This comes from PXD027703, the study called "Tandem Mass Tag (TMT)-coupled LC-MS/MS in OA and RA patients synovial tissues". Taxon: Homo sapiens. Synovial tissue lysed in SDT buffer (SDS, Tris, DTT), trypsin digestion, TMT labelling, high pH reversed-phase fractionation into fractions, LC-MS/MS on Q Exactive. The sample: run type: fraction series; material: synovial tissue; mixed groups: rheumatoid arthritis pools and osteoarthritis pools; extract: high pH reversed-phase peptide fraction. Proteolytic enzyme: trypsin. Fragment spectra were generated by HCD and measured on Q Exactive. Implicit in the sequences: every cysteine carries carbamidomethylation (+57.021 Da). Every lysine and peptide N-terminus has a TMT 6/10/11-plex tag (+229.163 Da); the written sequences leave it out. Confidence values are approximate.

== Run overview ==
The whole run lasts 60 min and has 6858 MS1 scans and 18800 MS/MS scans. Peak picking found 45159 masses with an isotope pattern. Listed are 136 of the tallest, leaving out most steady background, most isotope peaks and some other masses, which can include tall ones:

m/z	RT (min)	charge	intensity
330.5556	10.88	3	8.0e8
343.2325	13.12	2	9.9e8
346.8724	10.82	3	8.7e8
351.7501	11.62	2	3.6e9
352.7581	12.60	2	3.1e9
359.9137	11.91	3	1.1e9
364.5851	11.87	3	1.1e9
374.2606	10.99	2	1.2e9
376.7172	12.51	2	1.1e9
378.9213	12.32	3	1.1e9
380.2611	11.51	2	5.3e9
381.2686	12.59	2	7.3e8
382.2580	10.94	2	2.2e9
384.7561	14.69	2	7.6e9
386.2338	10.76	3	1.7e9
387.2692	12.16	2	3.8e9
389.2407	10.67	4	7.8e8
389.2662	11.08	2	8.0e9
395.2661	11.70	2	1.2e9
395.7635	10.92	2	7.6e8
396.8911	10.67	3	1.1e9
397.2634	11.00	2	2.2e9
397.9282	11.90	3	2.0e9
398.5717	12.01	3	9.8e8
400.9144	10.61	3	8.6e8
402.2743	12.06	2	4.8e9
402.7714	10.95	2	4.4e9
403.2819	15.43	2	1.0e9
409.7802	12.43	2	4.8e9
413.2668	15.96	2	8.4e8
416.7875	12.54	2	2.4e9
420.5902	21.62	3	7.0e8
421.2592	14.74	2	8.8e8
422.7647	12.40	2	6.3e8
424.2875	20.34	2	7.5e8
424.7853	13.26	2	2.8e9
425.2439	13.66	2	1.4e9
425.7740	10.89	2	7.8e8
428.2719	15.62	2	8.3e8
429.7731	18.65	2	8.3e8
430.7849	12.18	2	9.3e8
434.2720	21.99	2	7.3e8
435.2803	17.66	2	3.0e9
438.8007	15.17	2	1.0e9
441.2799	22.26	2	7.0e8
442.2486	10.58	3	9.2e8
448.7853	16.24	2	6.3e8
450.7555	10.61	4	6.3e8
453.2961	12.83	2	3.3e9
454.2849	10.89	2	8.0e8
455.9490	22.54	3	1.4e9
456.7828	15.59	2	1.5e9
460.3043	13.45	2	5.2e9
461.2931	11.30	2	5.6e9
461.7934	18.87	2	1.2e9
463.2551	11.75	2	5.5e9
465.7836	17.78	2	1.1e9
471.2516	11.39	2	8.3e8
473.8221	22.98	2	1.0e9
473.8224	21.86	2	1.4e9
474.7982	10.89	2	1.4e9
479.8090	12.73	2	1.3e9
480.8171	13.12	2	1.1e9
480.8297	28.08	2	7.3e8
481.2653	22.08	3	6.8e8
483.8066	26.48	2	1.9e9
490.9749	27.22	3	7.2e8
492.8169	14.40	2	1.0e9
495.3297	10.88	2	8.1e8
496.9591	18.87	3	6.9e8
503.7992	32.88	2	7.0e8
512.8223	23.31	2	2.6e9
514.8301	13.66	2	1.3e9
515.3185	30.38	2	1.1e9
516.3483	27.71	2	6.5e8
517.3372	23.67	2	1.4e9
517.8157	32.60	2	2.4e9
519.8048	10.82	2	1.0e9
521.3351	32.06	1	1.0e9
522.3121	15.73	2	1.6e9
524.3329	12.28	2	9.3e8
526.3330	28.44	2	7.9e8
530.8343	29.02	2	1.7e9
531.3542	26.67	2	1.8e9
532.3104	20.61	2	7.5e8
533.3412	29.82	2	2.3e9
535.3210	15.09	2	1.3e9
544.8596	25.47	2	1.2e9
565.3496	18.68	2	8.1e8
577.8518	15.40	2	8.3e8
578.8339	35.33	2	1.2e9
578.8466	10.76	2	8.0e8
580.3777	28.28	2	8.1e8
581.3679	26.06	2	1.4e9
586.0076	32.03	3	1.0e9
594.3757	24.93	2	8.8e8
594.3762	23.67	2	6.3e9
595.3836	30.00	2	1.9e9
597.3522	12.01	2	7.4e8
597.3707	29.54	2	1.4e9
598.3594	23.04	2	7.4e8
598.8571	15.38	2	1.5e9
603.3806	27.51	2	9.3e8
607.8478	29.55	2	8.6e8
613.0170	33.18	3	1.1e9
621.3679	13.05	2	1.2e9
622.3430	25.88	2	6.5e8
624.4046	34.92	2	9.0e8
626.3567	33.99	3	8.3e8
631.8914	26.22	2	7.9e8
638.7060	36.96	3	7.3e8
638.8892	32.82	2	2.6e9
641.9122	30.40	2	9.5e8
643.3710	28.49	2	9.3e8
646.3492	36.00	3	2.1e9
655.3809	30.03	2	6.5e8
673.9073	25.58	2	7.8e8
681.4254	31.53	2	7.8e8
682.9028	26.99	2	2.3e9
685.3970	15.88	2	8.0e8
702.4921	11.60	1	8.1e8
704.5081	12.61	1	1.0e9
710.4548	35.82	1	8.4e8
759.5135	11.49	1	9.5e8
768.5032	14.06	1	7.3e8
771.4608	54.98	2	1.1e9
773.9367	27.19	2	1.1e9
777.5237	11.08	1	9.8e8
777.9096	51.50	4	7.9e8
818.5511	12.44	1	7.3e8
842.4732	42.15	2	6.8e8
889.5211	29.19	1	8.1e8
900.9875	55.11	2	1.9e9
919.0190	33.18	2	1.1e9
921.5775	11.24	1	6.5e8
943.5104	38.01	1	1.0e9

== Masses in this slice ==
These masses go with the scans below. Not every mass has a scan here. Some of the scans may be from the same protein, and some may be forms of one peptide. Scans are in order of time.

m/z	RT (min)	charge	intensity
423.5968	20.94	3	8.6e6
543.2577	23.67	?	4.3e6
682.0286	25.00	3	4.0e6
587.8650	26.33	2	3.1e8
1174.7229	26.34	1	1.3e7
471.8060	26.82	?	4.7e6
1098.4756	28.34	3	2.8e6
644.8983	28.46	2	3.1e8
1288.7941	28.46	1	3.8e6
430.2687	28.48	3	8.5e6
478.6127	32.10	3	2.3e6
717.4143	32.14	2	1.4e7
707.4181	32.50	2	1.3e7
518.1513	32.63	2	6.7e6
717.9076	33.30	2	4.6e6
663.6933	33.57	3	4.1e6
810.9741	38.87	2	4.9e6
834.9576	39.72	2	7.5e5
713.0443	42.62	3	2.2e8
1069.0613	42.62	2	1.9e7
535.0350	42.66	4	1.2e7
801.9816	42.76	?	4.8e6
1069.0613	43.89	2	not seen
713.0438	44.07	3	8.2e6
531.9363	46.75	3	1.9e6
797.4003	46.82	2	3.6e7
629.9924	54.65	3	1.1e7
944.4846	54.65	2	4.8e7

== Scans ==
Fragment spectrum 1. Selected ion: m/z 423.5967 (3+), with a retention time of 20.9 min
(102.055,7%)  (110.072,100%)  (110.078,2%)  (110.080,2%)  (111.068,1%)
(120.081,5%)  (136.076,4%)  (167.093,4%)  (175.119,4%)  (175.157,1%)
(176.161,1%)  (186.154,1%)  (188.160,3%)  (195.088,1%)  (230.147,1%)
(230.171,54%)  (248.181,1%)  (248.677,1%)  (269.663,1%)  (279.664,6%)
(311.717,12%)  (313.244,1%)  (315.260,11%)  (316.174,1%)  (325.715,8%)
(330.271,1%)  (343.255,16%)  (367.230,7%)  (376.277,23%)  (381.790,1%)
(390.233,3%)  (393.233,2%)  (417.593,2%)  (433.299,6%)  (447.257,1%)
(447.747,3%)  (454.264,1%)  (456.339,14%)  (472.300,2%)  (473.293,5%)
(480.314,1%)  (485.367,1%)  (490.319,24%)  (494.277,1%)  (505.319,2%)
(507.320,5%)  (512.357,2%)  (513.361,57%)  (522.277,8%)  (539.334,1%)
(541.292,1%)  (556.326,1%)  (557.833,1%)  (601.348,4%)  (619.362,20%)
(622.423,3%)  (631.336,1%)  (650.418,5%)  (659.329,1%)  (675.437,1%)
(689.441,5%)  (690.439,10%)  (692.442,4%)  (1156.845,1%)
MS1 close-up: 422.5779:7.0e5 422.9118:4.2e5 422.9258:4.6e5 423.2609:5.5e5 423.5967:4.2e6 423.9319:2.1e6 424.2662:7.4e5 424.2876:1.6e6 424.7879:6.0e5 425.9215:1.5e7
Identified fragments: none made
Top candidate: unassigned

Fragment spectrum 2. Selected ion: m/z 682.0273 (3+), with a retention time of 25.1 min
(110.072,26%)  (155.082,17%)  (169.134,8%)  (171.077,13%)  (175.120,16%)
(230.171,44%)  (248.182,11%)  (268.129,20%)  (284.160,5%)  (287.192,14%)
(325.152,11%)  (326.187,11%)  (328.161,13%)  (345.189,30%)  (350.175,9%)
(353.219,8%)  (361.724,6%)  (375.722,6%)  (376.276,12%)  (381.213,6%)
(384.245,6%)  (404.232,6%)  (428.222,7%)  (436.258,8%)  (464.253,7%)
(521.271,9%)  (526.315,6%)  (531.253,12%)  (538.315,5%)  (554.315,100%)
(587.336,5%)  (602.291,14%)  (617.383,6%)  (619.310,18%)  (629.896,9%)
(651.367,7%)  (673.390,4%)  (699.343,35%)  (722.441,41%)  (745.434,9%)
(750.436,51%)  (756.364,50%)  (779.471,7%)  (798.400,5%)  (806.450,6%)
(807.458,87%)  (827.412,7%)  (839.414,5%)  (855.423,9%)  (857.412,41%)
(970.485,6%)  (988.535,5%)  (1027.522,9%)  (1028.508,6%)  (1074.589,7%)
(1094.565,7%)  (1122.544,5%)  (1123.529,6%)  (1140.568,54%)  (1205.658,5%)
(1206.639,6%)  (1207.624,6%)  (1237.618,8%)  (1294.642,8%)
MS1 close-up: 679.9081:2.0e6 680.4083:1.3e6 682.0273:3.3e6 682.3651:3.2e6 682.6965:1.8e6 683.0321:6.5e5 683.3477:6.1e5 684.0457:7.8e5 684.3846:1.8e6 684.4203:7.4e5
Identified fragments: 175.120 = y1+, 345.189 = y3+, 531.253 = y5+, 602.291 = y6+, 699.343 = y7+, 350.175 = y7++, 756.364 = y8+, 857.412 = y9+, 1027.522 = y11+, 1140.568 = y12+, 1237.618 = y13+, 619.310 = y13++, 1294.642 = y14+, 287.192 = b1+, 384.245 = b2+, 554.315 = b4+, 651.367 = b5+, 750.436 = b6+, 807.458 = b7+, 1074.589 = b10+, 328.161 = y3-NH3+, 1123.529 = y12-NH3+, 722.441 = a6+, 155.082 = internal-GP, 171.077 = internal-P(+15.99)G, 268.129 = internal-PP(+15.99)G, 284.160 = internal-P(+15.99)GL, 325.152 = internal-GPP(+15.99)G, 381.213 = internal-PP(+15.99)GL, 464.253 = internal-PP(+15.99)GPV, 521.271 = internal-PP(+15.99)GPVG, 230.171 = whole tag
Top candidate: GPP(+15.99)GPVGPP(+15.99)GLTGPAGEP(+15.99)GR (0.70)

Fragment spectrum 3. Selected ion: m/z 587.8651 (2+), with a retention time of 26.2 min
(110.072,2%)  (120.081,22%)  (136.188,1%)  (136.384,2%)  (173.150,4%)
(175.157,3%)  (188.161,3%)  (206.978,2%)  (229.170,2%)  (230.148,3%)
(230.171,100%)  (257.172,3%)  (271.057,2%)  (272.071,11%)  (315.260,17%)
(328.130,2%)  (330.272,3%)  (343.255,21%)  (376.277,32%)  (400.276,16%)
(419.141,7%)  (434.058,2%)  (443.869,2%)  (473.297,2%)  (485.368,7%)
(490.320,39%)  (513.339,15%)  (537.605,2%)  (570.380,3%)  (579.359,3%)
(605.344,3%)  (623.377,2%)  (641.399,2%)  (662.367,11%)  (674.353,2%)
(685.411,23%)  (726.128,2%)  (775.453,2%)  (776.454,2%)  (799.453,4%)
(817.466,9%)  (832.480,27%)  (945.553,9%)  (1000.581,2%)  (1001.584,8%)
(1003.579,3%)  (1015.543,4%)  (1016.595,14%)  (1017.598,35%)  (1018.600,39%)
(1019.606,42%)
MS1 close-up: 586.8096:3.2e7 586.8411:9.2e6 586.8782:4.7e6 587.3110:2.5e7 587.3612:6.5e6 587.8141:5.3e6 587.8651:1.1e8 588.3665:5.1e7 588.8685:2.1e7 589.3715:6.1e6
Identified fragments: 376.277 = y1+, 490.320 = y2+, 605.344 = y3+, 662.367 = y4+, 775.453 = y5+, 832.480 = y6+, 343.255 = b1+, 400.276 = b2+, 570.380 = b4+, 685.411 = b5+, 799.453 = b6+, 473.297 = y2-NH3+, 315.260 = a1+, 485.368 = a3+, 230.171 = whole tag
Top candidate: LGLGN(+0.98)NK (0.99)

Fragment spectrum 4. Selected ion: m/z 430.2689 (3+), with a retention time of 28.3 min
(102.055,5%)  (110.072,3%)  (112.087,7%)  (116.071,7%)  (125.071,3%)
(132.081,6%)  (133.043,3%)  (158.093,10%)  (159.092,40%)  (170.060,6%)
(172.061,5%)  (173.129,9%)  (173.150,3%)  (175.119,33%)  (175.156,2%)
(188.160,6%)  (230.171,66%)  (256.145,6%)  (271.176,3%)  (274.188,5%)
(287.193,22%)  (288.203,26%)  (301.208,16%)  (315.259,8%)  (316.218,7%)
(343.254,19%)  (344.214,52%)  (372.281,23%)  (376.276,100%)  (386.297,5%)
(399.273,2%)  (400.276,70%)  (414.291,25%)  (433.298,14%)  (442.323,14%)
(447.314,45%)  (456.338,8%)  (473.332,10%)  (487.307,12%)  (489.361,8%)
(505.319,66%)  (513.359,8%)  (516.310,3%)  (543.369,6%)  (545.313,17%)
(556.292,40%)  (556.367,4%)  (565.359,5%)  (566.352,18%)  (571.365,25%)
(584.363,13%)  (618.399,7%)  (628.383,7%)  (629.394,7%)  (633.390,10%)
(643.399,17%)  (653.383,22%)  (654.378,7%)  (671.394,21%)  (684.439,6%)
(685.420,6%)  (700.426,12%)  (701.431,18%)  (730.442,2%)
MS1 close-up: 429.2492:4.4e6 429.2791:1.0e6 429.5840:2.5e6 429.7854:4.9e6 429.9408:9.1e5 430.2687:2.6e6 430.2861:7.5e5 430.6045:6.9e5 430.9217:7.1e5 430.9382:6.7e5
Identified fragments: 376.276 = y1+, 505.319 = y2+, 618.399 = y3+, 287.193 = b1+, 400.276 = b2+, 584.363 = b4+, 671.394 = b5+, 487.307 = y2-H2O+, 344.214 = y4-H2O++, 566.352 = b4-H2O+, 653.383 = b5-H2O+, 372.281 = a2+, 556.367 = a4+, 643.399 = a5+, 102.055 = imm E, 230.171 = whole tag
Top candidate: GLPSSIEK (0.99)

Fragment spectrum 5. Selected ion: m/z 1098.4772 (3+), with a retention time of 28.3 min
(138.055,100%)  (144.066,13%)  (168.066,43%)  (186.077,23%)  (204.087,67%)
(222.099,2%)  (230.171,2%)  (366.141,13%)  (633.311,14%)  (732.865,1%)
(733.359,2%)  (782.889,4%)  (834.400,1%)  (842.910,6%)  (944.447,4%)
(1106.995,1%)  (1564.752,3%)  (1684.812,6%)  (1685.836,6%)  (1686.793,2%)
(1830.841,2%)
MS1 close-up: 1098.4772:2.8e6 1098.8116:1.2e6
Identified fragments: none made
Top candidate: no confident match

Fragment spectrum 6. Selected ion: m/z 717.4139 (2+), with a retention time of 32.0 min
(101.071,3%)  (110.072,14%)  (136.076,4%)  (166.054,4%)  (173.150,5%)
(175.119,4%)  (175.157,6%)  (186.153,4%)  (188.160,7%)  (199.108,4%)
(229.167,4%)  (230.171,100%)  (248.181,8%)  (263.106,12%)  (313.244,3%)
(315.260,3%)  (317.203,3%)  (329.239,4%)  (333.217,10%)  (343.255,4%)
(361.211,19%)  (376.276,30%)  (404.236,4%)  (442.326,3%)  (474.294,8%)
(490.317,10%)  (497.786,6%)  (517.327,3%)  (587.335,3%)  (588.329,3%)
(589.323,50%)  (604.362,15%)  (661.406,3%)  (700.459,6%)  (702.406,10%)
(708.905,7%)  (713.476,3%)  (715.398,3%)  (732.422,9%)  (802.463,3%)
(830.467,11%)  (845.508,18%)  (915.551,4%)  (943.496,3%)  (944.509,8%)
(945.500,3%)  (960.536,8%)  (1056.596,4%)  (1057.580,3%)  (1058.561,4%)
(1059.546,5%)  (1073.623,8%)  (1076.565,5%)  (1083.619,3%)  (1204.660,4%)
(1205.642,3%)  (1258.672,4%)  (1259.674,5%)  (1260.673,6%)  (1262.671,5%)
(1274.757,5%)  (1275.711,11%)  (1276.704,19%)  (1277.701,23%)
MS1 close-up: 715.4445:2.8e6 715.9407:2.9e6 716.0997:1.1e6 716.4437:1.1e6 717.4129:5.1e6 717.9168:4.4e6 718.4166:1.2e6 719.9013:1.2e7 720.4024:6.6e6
Identified fragments: 376.276 = y1+, 490.317 = y2+, 604.362 = y3+, 732.422 = y4+, 845.508 = y5+, 960.536 = y6+, 1073.623 = y7+, 361.211 = b1+, 474.294 = b2+, 589.323 = b3+, 702.406 = b4+, 830.467 = b5+, 944.509 = b6+, 1058.561 = b7+, 587.335 = y3-NH3+, 715.398 = y4-NH3+, 943.496 = y6-NH3+, 1056.596 = y7-NH3+, 333.217 = a1+, 708.905 = prec-NH3++, 101.071 = imm Q, 230.171 = whole tag
Top candidate: MLDLQNNK (0.99)

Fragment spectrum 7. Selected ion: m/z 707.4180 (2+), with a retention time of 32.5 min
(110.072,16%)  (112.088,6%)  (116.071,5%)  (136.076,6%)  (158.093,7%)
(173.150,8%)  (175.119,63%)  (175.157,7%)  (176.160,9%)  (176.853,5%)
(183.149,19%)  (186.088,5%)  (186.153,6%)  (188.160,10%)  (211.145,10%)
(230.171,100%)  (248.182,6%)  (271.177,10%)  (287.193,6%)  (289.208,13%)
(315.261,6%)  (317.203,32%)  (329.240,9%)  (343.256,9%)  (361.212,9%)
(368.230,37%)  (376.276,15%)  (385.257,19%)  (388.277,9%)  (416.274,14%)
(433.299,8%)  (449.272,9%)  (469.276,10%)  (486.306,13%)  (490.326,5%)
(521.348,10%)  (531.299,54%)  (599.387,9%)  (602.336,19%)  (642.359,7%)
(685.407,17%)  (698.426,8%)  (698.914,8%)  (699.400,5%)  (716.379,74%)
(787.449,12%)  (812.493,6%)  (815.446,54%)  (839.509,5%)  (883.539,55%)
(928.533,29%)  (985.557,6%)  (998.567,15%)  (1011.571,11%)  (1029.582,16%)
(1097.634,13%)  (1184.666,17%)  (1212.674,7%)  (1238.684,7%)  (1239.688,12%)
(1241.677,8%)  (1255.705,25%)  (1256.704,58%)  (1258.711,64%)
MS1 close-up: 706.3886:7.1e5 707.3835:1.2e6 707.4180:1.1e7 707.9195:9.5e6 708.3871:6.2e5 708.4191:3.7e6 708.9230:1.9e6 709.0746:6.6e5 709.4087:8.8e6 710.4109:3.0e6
Identified fragments: 175.119 = y1+, 385.257 = y3+, 486.306 = y4+, 599.387 = y5+, 883.539 = y8+, 998.567 = y9+, 1097.634 = y10+, 317.203 = b1+, 416.274 = b2+, 531.299 = b3+, 602.336 = b4+, 716.379 = b5+, 815.446 = b6+, 928.533 = b7+, 1029.582 = b8+, 158.093 = y1-NH3+, 271.177 = y2-NH3+, 368.230 = y3-NH3+, 469.276 = y4-NH3+, 1011.571 = b8-H2O+, 289.208 = a1+, 388.277 = a2+, 787.449 = a6+, 183.149 = internal-PI-CO, 186.088 = internal-AN, 211.145 = internal-PI, 112.088 = imm R-NH3, 230.171 = whole tag
Top candidate: SVDANVLTPIR (0.99)

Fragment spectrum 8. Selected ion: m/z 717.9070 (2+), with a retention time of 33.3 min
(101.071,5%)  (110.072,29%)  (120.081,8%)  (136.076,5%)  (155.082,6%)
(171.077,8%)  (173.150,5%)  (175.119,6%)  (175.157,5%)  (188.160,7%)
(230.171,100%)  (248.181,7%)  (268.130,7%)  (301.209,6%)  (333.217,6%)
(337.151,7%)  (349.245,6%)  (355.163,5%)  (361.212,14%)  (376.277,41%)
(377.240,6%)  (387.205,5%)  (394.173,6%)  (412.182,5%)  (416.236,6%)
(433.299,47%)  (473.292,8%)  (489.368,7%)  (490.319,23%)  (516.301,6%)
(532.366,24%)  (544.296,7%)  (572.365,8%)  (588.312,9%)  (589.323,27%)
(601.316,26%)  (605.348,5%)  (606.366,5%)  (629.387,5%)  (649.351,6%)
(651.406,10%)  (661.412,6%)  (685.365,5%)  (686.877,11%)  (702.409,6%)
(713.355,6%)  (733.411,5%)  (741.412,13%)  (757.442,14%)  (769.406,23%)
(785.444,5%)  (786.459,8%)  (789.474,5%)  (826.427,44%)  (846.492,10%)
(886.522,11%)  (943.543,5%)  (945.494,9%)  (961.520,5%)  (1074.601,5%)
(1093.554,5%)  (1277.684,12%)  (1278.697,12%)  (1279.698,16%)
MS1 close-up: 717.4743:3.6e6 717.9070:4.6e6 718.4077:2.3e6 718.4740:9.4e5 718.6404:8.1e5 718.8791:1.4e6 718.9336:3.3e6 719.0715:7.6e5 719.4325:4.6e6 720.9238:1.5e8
Compared with scan 6, the neutral mass is about 0.99 Da heavier. Recurring here: that scan's b1+, b3+, b4+, y1+ and y2+. Moved by the same mass: that scan's b6+ to 945.494, y3+ to 605.348, y4+ to 733.411, y5+ to 846.492, y6+ to 961.520.
Identified fragments: 376.277 = y1+, 490.319 = y2+, 605.348 = y3+, 733.411 = y4+, 846.492 = y5+, 961.520 = y6+, 1074.601 = y7+, 361.212 = b1+, 589.323 = b3+, 702.409 = b4+, 945.494 = b6+, 473.292 = y2-NH3+, 333.217 = a1+, 101.071 = imm Q, 230.171 = whole tag
Top candidate: MLDLQN(+0.98)NK (0.99)

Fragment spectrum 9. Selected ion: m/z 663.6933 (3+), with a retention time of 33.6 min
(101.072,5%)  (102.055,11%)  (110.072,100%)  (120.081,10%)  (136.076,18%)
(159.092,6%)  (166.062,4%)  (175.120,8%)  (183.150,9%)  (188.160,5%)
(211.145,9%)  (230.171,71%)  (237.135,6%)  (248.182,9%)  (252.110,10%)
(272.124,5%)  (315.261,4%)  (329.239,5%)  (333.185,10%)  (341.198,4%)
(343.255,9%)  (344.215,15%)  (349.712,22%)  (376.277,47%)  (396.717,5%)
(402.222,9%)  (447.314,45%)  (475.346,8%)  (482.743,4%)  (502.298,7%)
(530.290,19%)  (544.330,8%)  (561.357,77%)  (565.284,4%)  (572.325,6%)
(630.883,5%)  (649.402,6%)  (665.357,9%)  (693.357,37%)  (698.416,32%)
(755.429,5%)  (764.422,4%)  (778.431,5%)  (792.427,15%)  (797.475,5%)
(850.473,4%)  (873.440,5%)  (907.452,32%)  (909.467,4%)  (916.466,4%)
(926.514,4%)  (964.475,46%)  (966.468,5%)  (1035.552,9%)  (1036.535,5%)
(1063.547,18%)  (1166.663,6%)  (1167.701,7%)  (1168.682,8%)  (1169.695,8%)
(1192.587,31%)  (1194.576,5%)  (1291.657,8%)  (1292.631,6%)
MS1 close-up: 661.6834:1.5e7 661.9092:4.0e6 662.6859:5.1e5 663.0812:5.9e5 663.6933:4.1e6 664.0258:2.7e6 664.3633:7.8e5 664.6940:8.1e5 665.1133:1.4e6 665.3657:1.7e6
Identified fragments: 376.277 = y1+, 447.314 = y2+, 561.357 = y3+, 698.416 = y4+, 349.712 = y4++, 344.215 = b1+, 530.290 = b2+, 693.357 = b3+, 792.427 = b4+, 907.452 = b5+, 964.475 = b6+, 1063.547 = b7+, 1192.587 = b8+, 1291.657 = b9+, 544.330 = y3-NH3+, 341.198 = y4-NH3++, 502.298 = a2+, 665.357 = a3+, 1035.552 = a7+, 237.135 = internal-VH, 252.110 = internal-HN, 272.124 = internal-VDG, 102.055 = imm E, 110.072 = imm H, 136.076 = imm Y, 159.092 = imm W, 230.171 = whole tag
Top candidate: NWYVDGVEVHNAK (0.99)

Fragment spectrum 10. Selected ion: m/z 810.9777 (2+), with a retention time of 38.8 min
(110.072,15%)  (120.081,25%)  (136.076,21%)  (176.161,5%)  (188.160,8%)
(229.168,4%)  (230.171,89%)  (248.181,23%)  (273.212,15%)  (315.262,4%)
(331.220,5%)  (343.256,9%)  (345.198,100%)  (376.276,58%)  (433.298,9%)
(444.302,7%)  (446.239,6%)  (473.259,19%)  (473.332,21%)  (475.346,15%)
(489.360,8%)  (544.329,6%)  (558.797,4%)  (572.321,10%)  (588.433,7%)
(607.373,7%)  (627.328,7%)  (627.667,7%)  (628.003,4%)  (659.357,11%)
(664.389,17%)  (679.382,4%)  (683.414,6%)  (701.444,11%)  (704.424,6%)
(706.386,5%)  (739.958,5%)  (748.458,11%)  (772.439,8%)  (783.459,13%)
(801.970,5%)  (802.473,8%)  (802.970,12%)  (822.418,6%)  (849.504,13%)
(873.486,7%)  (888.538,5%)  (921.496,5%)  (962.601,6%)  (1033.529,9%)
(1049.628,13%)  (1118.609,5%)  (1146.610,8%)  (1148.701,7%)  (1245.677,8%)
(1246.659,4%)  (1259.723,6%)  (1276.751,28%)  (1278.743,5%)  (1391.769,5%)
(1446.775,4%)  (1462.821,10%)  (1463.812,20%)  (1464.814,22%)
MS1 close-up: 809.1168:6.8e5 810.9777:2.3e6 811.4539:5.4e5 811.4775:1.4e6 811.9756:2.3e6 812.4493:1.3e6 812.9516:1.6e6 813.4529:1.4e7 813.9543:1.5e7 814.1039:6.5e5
Identified fragments: 376.276 = y1+, 475.346 = y2+, 588.433 = y3+, 748.458 = y4+, 849.504 = y5+, 962.601 = y6+, 1049.628 = y7+, 1148.701 = y8+, 1276.751 = y9+, 345.198 = b1+, 473.259 = b2+, 572.321 = b3+, 659.357 = b4+, 772.439 = b5+, 873.486 = b6+, 1033.529 = b7+, 1146.610 = b8+, 1245.677 = b9+, 1259.723 = y9-NH3+, 544.329 = a3+, 1118.609 = a8+, 801.970 = prec-H2O++, 802.473 = prec-NH3++, 230.171 = whole tag, 802.970 = prec-NH3++ isotope
Top candidate: N(+0.98)QVSLTCLVK (0.99)

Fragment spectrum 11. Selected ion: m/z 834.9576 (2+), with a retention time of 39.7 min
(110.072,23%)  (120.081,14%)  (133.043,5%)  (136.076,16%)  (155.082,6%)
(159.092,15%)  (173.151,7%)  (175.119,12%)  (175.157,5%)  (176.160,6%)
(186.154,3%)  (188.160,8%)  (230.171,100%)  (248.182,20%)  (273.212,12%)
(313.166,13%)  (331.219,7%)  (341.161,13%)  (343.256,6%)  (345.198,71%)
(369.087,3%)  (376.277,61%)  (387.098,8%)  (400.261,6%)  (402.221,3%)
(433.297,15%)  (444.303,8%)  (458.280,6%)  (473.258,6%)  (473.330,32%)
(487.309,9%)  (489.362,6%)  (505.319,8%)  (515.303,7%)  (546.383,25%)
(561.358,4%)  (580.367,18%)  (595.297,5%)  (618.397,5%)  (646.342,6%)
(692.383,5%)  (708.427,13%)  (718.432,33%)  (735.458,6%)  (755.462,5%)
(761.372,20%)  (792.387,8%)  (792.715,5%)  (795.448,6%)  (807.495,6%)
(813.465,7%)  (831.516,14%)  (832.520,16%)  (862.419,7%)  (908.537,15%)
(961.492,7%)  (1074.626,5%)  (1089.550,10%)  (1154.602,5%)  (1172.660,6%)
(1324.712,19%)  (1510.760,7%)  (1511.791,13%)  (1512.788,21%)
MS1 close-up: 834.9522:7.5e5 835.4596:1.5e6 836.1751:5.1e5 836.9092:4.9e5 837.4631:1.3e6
Identified fragments: 376.277 = y1+, 433.297 = y2+, 580.367 = y3+, 708.427 = y4+, 807.495 = y5+, 908.537 = y6+, 1154.602 = y8+, 1324.712 = y10+, 345.198 = b1+, 402.221 = b2+, 515.303 = b3+, 646.342 = b4+, 761.372 = b5+, 862.419 = b6+, 961.492 = b7+, 1089.550 = b8+, 487.309 = a3+, 120.081 = imm F, 230.171 = whole tag
Top candidate: N(+0.98)GIMDTVQFGK (0.99)

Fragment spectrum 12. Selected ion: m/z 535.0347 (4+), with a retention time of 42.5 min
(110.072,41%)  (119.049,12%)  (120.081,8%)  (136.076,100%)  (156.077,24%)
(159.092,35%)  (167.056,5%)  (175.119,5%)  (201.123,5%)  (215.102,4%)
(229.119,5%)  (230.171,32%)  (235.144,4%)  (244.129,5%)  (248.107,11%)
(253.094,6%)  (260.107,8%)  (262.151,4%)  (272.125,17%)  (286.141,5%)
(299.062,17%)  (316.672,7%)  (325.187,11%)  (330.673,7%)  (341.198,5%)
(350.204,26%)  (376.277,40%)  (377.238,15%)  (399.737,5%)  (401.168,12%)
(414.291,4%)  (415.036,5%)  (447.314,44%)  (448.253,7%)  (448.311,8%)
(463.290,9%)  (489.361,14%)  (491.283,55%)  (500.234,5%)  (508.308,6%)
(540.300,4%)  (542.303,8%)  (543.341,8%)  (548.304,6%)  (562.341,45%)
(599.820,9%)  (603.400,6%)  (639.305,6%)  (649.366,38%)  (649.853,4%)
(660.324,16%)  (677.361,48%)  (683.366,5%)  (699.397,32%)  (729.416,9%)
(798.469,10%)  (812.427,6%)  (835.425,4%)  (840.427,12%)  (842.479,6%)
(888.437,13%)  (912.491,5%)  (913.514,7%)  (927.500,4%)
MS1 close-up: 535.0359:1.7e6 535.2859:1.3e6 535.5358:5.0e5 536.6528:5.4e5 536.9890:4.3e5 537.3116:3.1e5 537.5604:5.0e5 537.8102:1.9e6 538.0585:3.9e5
Identified fragments: 376.277 = y1+, 447.314 = y2+, 562.341 = y3+, 699.397 = y4+, 350.204 = y4++, 798.469 = y5+, 399.737 = y5++, 542.303 = y8++, 599.820 = y9++, 377.238 = b1+, 491.283 = b2+, 677.361 = b3+, 840.427 = b4+, 463.290 = a2+, 649.366 = a3+, 812.427 = a4+, 201.123 = internal-VE-CO, 215.102 = internal-VD, 229.119 = internal-VE, 253.094 = internal-HN(+0.98), 272.125 = internal-VDG, 286.141 = internal-GVE, 401.168 = internal-DGVE, 110.072 = imm H, 120.081 = imm F, 136.076 = imm Y, 159.092 = imm W, 230.171 = whole tag
Top candidate: FNWYVDGVEVHN(+0.98)AK (0.99)

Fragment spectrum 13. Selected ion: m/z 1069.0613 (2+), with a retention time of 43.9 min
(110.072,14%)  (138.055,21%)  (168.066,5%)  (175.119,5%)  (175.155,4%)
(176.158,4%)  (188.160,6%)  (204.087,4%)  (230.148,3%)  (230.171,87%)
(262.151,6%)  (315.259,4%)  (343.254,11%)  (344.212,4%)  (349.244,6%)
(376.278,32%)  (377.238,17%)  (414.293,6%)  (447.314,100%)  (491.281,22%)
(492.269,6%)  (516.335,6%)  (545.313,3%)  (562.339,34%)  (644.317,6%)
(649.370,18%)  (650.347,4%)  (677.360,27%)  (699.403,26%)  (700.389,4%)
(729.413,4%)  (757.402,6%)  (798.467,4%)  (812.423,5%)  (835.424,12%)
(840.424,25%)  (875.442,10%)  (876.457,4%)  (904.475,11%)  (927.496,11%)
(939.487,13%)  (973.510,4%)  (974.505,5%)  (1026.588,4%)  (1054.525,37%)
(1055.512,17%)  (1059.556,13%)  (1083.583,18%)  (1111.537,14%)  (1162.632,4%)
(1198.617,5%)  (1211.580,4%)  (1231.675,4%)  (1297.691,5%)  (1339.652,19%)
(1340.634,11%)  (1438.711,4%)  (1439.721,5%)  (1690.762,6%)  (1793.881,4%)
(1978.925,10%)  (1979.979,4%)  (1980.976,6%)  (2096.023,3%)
Same neutral mass as scan 12, at another charge. Recurring here: scan 12's b2+, b3+, b4+, y1+, y2+, y3+, y4+ and y5+.
Identified fragments: 376.278 = y1+, 447.314 = y2+, 562.339 = y3+, 699.403 = y4+, 798.467 = y5+, 927.496 = y6+, 1026.588 = y7+, 1083.583 = y8+, 1198.617 = y9+, 1297.691 = y10+, 377.238 = b1+, 491.281 = b2+, 677.360 = b3+, 840.424 = b4+, 939.487 = b5+, 1054.525 = b6+, 1111.537 = b7+, 1339.652 = b9+, 1438.711 = b10+, 545.313 = y3-NH3+, 349.244 = a1+, 649.370 = a3+, 812.423 = a4+, 110.072 = imm H, 230.171 = whole tag, 1439.721 = b10+ isotope
Top candidate: FNWYVDGVEVHN(+0.98)AK (0.99)

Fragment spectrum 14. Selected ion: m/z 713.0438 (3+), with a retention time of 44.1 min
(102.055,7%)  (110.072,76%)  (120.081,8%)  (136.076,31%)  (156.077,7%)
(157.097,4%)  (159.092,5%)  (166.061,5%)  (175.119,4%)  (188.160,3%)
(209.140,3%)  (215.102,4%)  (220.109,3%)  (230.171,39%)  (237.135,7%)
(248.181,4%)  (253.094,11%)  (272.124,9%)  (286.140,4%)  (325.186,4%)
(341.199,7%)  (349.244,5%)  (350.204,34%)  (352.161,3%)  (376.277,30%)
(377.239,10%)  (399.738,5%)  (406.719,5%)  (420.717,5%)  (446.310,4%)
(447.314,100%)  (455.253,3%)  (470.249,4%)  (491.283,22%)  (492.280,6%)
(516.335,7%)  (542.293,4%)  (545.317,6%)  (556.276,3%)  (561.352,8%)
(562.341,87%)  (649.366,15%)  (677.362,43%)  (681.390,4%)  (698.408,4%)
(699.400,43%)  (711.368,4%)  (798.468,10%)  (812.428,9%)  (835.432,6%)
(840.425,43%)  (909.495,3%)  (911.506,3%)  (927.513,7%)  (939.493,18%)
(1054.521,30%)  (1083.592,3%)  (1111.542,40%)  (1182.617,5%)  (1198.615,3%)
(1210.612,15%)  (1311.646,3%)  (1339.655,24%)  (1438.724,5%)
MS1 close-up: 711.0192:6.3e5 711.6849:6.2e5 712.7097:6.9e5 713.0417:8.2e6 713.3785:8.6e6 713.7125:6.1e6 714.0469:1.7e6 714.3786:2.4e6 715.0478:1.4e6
Same neutral mass as scan 12, in a different charge state, but 2 min later. Recurring here: scan 12's b4+, y1+, y2+, y3+, y4+, y4++, y5+ and y5++.
Identified fragments: 376.277 = y1+, 447.314 = y2+, 562.341 = y3+, 699.400 = y4+, 350.204 = y4++, 798.468 = y5+, 399.738 = y5++, 927.513 = y6+, 1083.592 = y8+, 377.239 = b1+, 491.283 = b2+, 677.362 = b3+, 840.425 = b4+, 939.493 = b5+, 1054.521 = b6+, 1111.542 = b7+, 1210.612 = b8+, 1339.655 = b9+, 1438.724 = b10+, 545.317 = y3-NH3+, 681.390 = y4-H2O+, 909.495 = y6-H2O+, 455.253 = y6-H2O++, 349.244 = a1+, 649.366 = a3+, 812.428 = a4+, 1182.617 = a8+, 157.097 = internal-GV, 209.140 = internal-VH-CO, 215.102 = internal-VD, 237.135 = internal-VH, 253.094 = internal-HN(+0.98), 272.124 = internal-VDG, 286.140 = internal-GVE, 352.161 = internal-VHN(+0.98), 102.055 = imm E, 110.072 = imm H, 120.081 = imm F, 136.076 = imm Y, 159.092 = imm W, 230.171 = whole tag
Top candidate: FNWYVDGVEVHN(+0.98)AK (0.99)

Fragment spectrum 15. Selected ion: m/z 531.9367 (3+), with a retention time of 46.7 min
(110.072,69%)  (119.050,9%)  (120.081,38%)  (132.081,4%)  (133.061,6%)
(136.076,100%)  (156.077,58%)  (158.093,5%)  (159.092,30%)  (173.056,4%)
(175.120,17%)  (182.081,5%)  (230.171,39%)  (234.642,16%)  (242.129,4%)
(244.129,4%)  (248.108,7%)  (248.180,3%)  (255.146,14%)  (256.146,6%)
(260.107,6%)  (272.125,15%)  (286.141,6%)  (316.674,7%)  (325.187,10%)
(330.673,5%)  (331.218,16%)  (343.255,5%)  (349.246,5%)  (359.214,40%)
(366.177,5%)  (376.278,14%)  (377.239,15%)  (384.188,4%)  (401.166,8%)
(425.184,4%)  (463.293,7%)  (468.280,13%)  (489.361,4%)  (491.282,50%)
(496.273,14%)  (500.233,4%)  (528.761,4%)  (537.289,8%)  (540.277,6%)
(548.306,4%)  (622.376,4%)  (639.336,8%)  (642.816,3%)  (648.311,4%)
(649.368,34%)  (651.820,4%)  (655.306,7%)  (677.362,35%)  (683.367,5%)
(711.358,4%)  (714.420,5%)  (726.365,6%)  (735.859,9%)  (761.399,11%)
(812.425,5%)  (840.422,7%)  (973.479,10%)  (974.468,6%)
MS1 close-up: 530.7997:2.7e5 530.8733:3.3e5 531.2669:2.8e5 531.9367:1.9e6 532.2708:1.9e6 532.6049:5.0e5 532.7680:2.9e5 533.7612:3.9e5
Compared with scan 13, this peptide measures about 543.32 Da lighter. The peaks in common include that scan's b1+, b2+, b3+ and b4+. Shifted by that mass: that scan's y4+ to 156.077 (y1+ here), y5+ to 255.146 (y2+ here), y9+ to 655.306 (y6+ here).
Identified fragments: 156.077 = y1+, 255.146 = y2+, 384.188 = y3+, 242.129 = y4++, 540.277 = y5+, 655.306 = y6+, 377.239 = b1+, 491.282 = b2+, 677.362 = b3+, 840.422 = b4+, 366.177 = y3-H2O+, 349.246 = a1+, 649.368 = a3+, 812.425 = a4+, 173.056 = internal-DG, 272.125 = internal-VDG, 286.141 = internal-GVE, 401.166 = internal-DGVE, 110.072 = imm H, 120.081 = imm F, 136.076 = imm Y, 159.092 = imm W, 230.171 = whole tag
Top candidate: FNWYVDGVEVH (0.99)

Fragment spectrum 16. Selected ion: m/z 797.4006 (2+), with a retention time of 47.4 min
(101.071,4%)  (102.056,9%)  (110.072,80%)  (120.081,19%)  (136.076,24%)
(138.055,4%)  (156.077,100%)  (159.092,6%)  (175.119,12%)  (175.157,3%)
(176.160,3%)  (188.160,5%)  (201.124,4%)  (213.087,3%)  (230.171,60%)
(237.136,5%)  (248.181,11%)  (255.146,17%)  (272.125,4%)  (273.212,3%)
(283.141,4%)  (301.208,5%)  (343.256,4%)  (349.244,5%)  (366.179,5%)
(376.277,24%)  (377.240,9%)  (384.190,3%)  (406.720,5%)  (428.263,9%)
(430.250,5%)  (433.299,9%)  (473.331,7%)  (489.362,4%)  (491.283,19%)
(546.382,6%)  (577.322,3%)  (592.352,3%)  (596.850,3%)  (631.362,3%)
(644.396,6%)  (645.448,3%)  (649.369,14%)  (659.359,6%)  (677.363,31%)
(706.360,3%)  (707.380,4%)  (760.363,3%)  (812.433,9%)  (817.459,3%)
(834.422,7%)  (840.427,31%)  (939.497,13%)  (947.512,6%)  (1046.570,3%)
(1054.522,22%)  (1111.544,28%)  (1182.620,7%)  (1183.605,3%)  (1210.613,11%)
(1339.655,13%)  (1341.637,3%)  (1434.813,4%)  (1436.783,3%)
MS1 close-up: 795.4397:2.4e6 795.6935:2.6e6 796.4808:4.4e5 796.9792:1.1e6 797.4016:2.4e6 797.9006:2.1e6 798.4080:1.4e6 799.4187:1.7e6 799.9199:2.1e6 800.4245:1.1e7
The same neutral mass as scan 15, in a different charge state. Shared peaks include that scan's b1+, b2+, b3+, b4+, y1+, y2+ and y3+.
Identified fragments: 156.077 = y1+, 255.146 = y2+, 384.190 = y3+, 377.240 = b1+, 491.283 = b2+, 677.363 = b3+, 840.427 = b4+, 939.497 = b5+, 1054.522 = b6+, 1111.544 = b7+, 1210.613 = b8+, 1339.655 = b9+, 237.136 = y2-H2O+, 366.179 = y3-H2O+, 659.359 = b3-H2O+, 349.244 = a1+, 649.369 = a3+, 812.433 = a4+, 1182.620 = a8+, 272.125 = internal-VDG, 102.056 = imm E, 110.072 = imm H, 120.081 = imm F, 136.076 = imm Y, 159.092 = imm W, 230.171 = whole tag
Top candidate: FNWYVDGVEVH (0.99)

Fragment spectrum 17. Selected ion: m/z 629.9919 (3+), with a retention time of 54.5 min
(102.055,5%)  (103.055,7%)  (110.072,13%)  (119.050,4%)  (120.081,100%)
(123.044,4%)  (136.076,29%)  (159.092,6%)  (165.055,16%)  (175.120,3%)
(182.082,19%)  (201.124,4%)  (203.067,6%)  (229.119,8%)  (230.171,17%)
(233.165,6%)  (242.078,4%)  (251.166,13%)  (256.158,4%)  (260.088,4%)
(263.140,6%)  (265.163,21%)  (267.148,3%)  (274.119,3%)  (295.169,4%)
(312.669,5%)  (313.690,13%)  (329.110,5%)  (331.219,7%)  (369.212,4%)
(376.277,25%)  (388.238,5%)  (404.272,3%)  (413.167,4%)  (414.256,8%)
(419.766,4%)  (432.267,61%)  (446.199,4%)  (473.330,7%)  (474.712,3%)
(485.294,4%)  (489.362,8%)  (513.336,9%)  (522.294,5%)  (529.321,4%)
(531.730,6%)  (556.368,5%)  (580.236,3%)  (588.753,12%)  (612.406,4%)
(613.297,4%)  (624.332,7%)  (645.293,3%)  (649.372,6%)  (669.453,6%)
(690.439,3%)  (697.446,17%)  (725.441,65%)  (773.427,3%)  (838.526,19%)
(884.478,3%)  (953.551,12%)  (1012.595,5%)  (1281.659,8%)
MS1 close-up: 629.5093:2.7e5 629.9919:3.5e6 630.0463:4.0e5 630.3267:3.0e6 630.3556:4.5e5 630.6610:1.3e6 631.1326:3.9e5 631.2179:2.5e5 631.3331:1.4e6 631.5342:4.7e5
Identified fragments: 182.082 = y1+, 295.169 = y2+, 331.219 = b1+, 432.267 = b2+, 529.321 = b3+, 725.441 = b5+, 838.526 = b6+, 953.551 = b7+, 414.256 = b2-H2O+, 1281.659 = b11-H2O+, 404.272 = a2+, 697.446 = a5+, 201.124 = internal-LD-CO, 203.067 = internal-DS, 229.119 = internal-LD, 242.078 = internal-SDG-H2O, 260.088 = internal-SDG, 522.294 = internal-PPVLD, 120.081 = imm F, 136.076 = imm Y, 230.171 = whole tag
Top candidate: TTPPVLDSDGSFFLY (0.99)

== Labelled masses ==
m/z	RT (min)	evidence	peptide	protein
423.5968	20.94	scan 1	unknown	-
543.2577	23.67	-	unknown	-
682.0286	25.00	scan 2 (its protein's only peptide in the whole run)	GPP(+15.99)GPVGPP(+15.99)GLTGPAGEP(+15.99)GR (uncertain)	COL2A1, if the peptide is right (rests on one peptide)
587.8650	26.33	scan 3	LGLGN(+0.98)NK	ASPN
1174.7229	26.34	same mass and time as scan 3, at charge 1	LGLGN(+0.98)NK	ASPN
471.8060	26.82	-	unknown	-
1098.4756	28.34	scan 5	unknown	-
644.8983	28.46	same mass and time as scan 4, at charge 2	GLPSSIEK	IGHG4
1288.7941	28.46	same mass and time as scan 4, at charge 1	GLPSSIEK	IGHG4
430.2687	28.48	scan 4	GLPSSIEK	IGHG4
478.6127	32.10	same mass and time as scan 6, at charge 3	MLDLQNNK	ASPN
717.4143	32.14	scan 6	MLDLQNNK	ASPN
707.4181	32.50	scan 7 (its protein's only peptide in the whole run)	SVDANVLTPIR	PODN (rests on one peptide)
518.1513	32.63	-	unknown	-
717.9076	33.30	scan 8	MLDLQN(+0.98)NK	ASPN
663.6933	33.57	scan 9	NWYVDGVEVHNAK	IGHG4 (or a close relative)
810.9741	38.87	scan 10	N(+0.98)QVSLTCLVK	IGHG4 (or a close relative)
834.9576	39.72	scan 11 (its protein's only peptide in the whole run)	N(+0.98)GIMDTVQFGK	APOOL (rests on one peptide)
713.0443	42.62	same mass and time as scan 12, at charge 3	FNWYVDGVEVHN(+0.98)AK	IGHG4 (or a close relative)
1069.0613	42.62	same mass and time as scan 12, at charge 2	FNWYVDGVEVHN(+0.98)AK	IGHG4 (or a close relative)
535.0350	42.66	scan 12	FNWYVDGVEVHN(+0.98)AK	IGHG4 (or a close relative)
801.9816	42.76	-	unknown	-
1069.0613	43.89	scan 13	FNWYVDGVEVHN(+0.98)AK	IGHG4 (or a close relative)
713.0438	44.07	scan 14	FNWYVDGVEVHN(+0.98)AK	IGHG4 (or a close relative)
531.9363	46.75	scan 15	FNWYVDGVEVH	IGHG4 (or a close relative)
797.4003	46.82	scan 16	FNWYVDGVEVH	IGHG4 (or a close relative)
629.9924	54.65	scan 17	TTPPVLDSDGSFFLY	IGHG4 (or a close relative)
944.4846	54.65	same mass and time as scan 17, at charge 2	TTPPVLDSDGSFFLY	IGHG4 (or a close relative)

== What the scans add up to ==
- Scans 3, 6 and 8: 2 peptides of Asporin (ASPN, Q9BXN1). These scans cover residues 106-113 and 270-276 of its 380 residues.
- Scans 4, 9, 10, 12, 13, 14, 15, 16 and 17: 6 peptides of Immunoglobulin heavy constant gamma 4 (IGHG4, P01861). These scans cover residues 155-168, 207-214, 241-250 and 273-287 of its 396 residues. 5 of the peptides could also come from a close relative.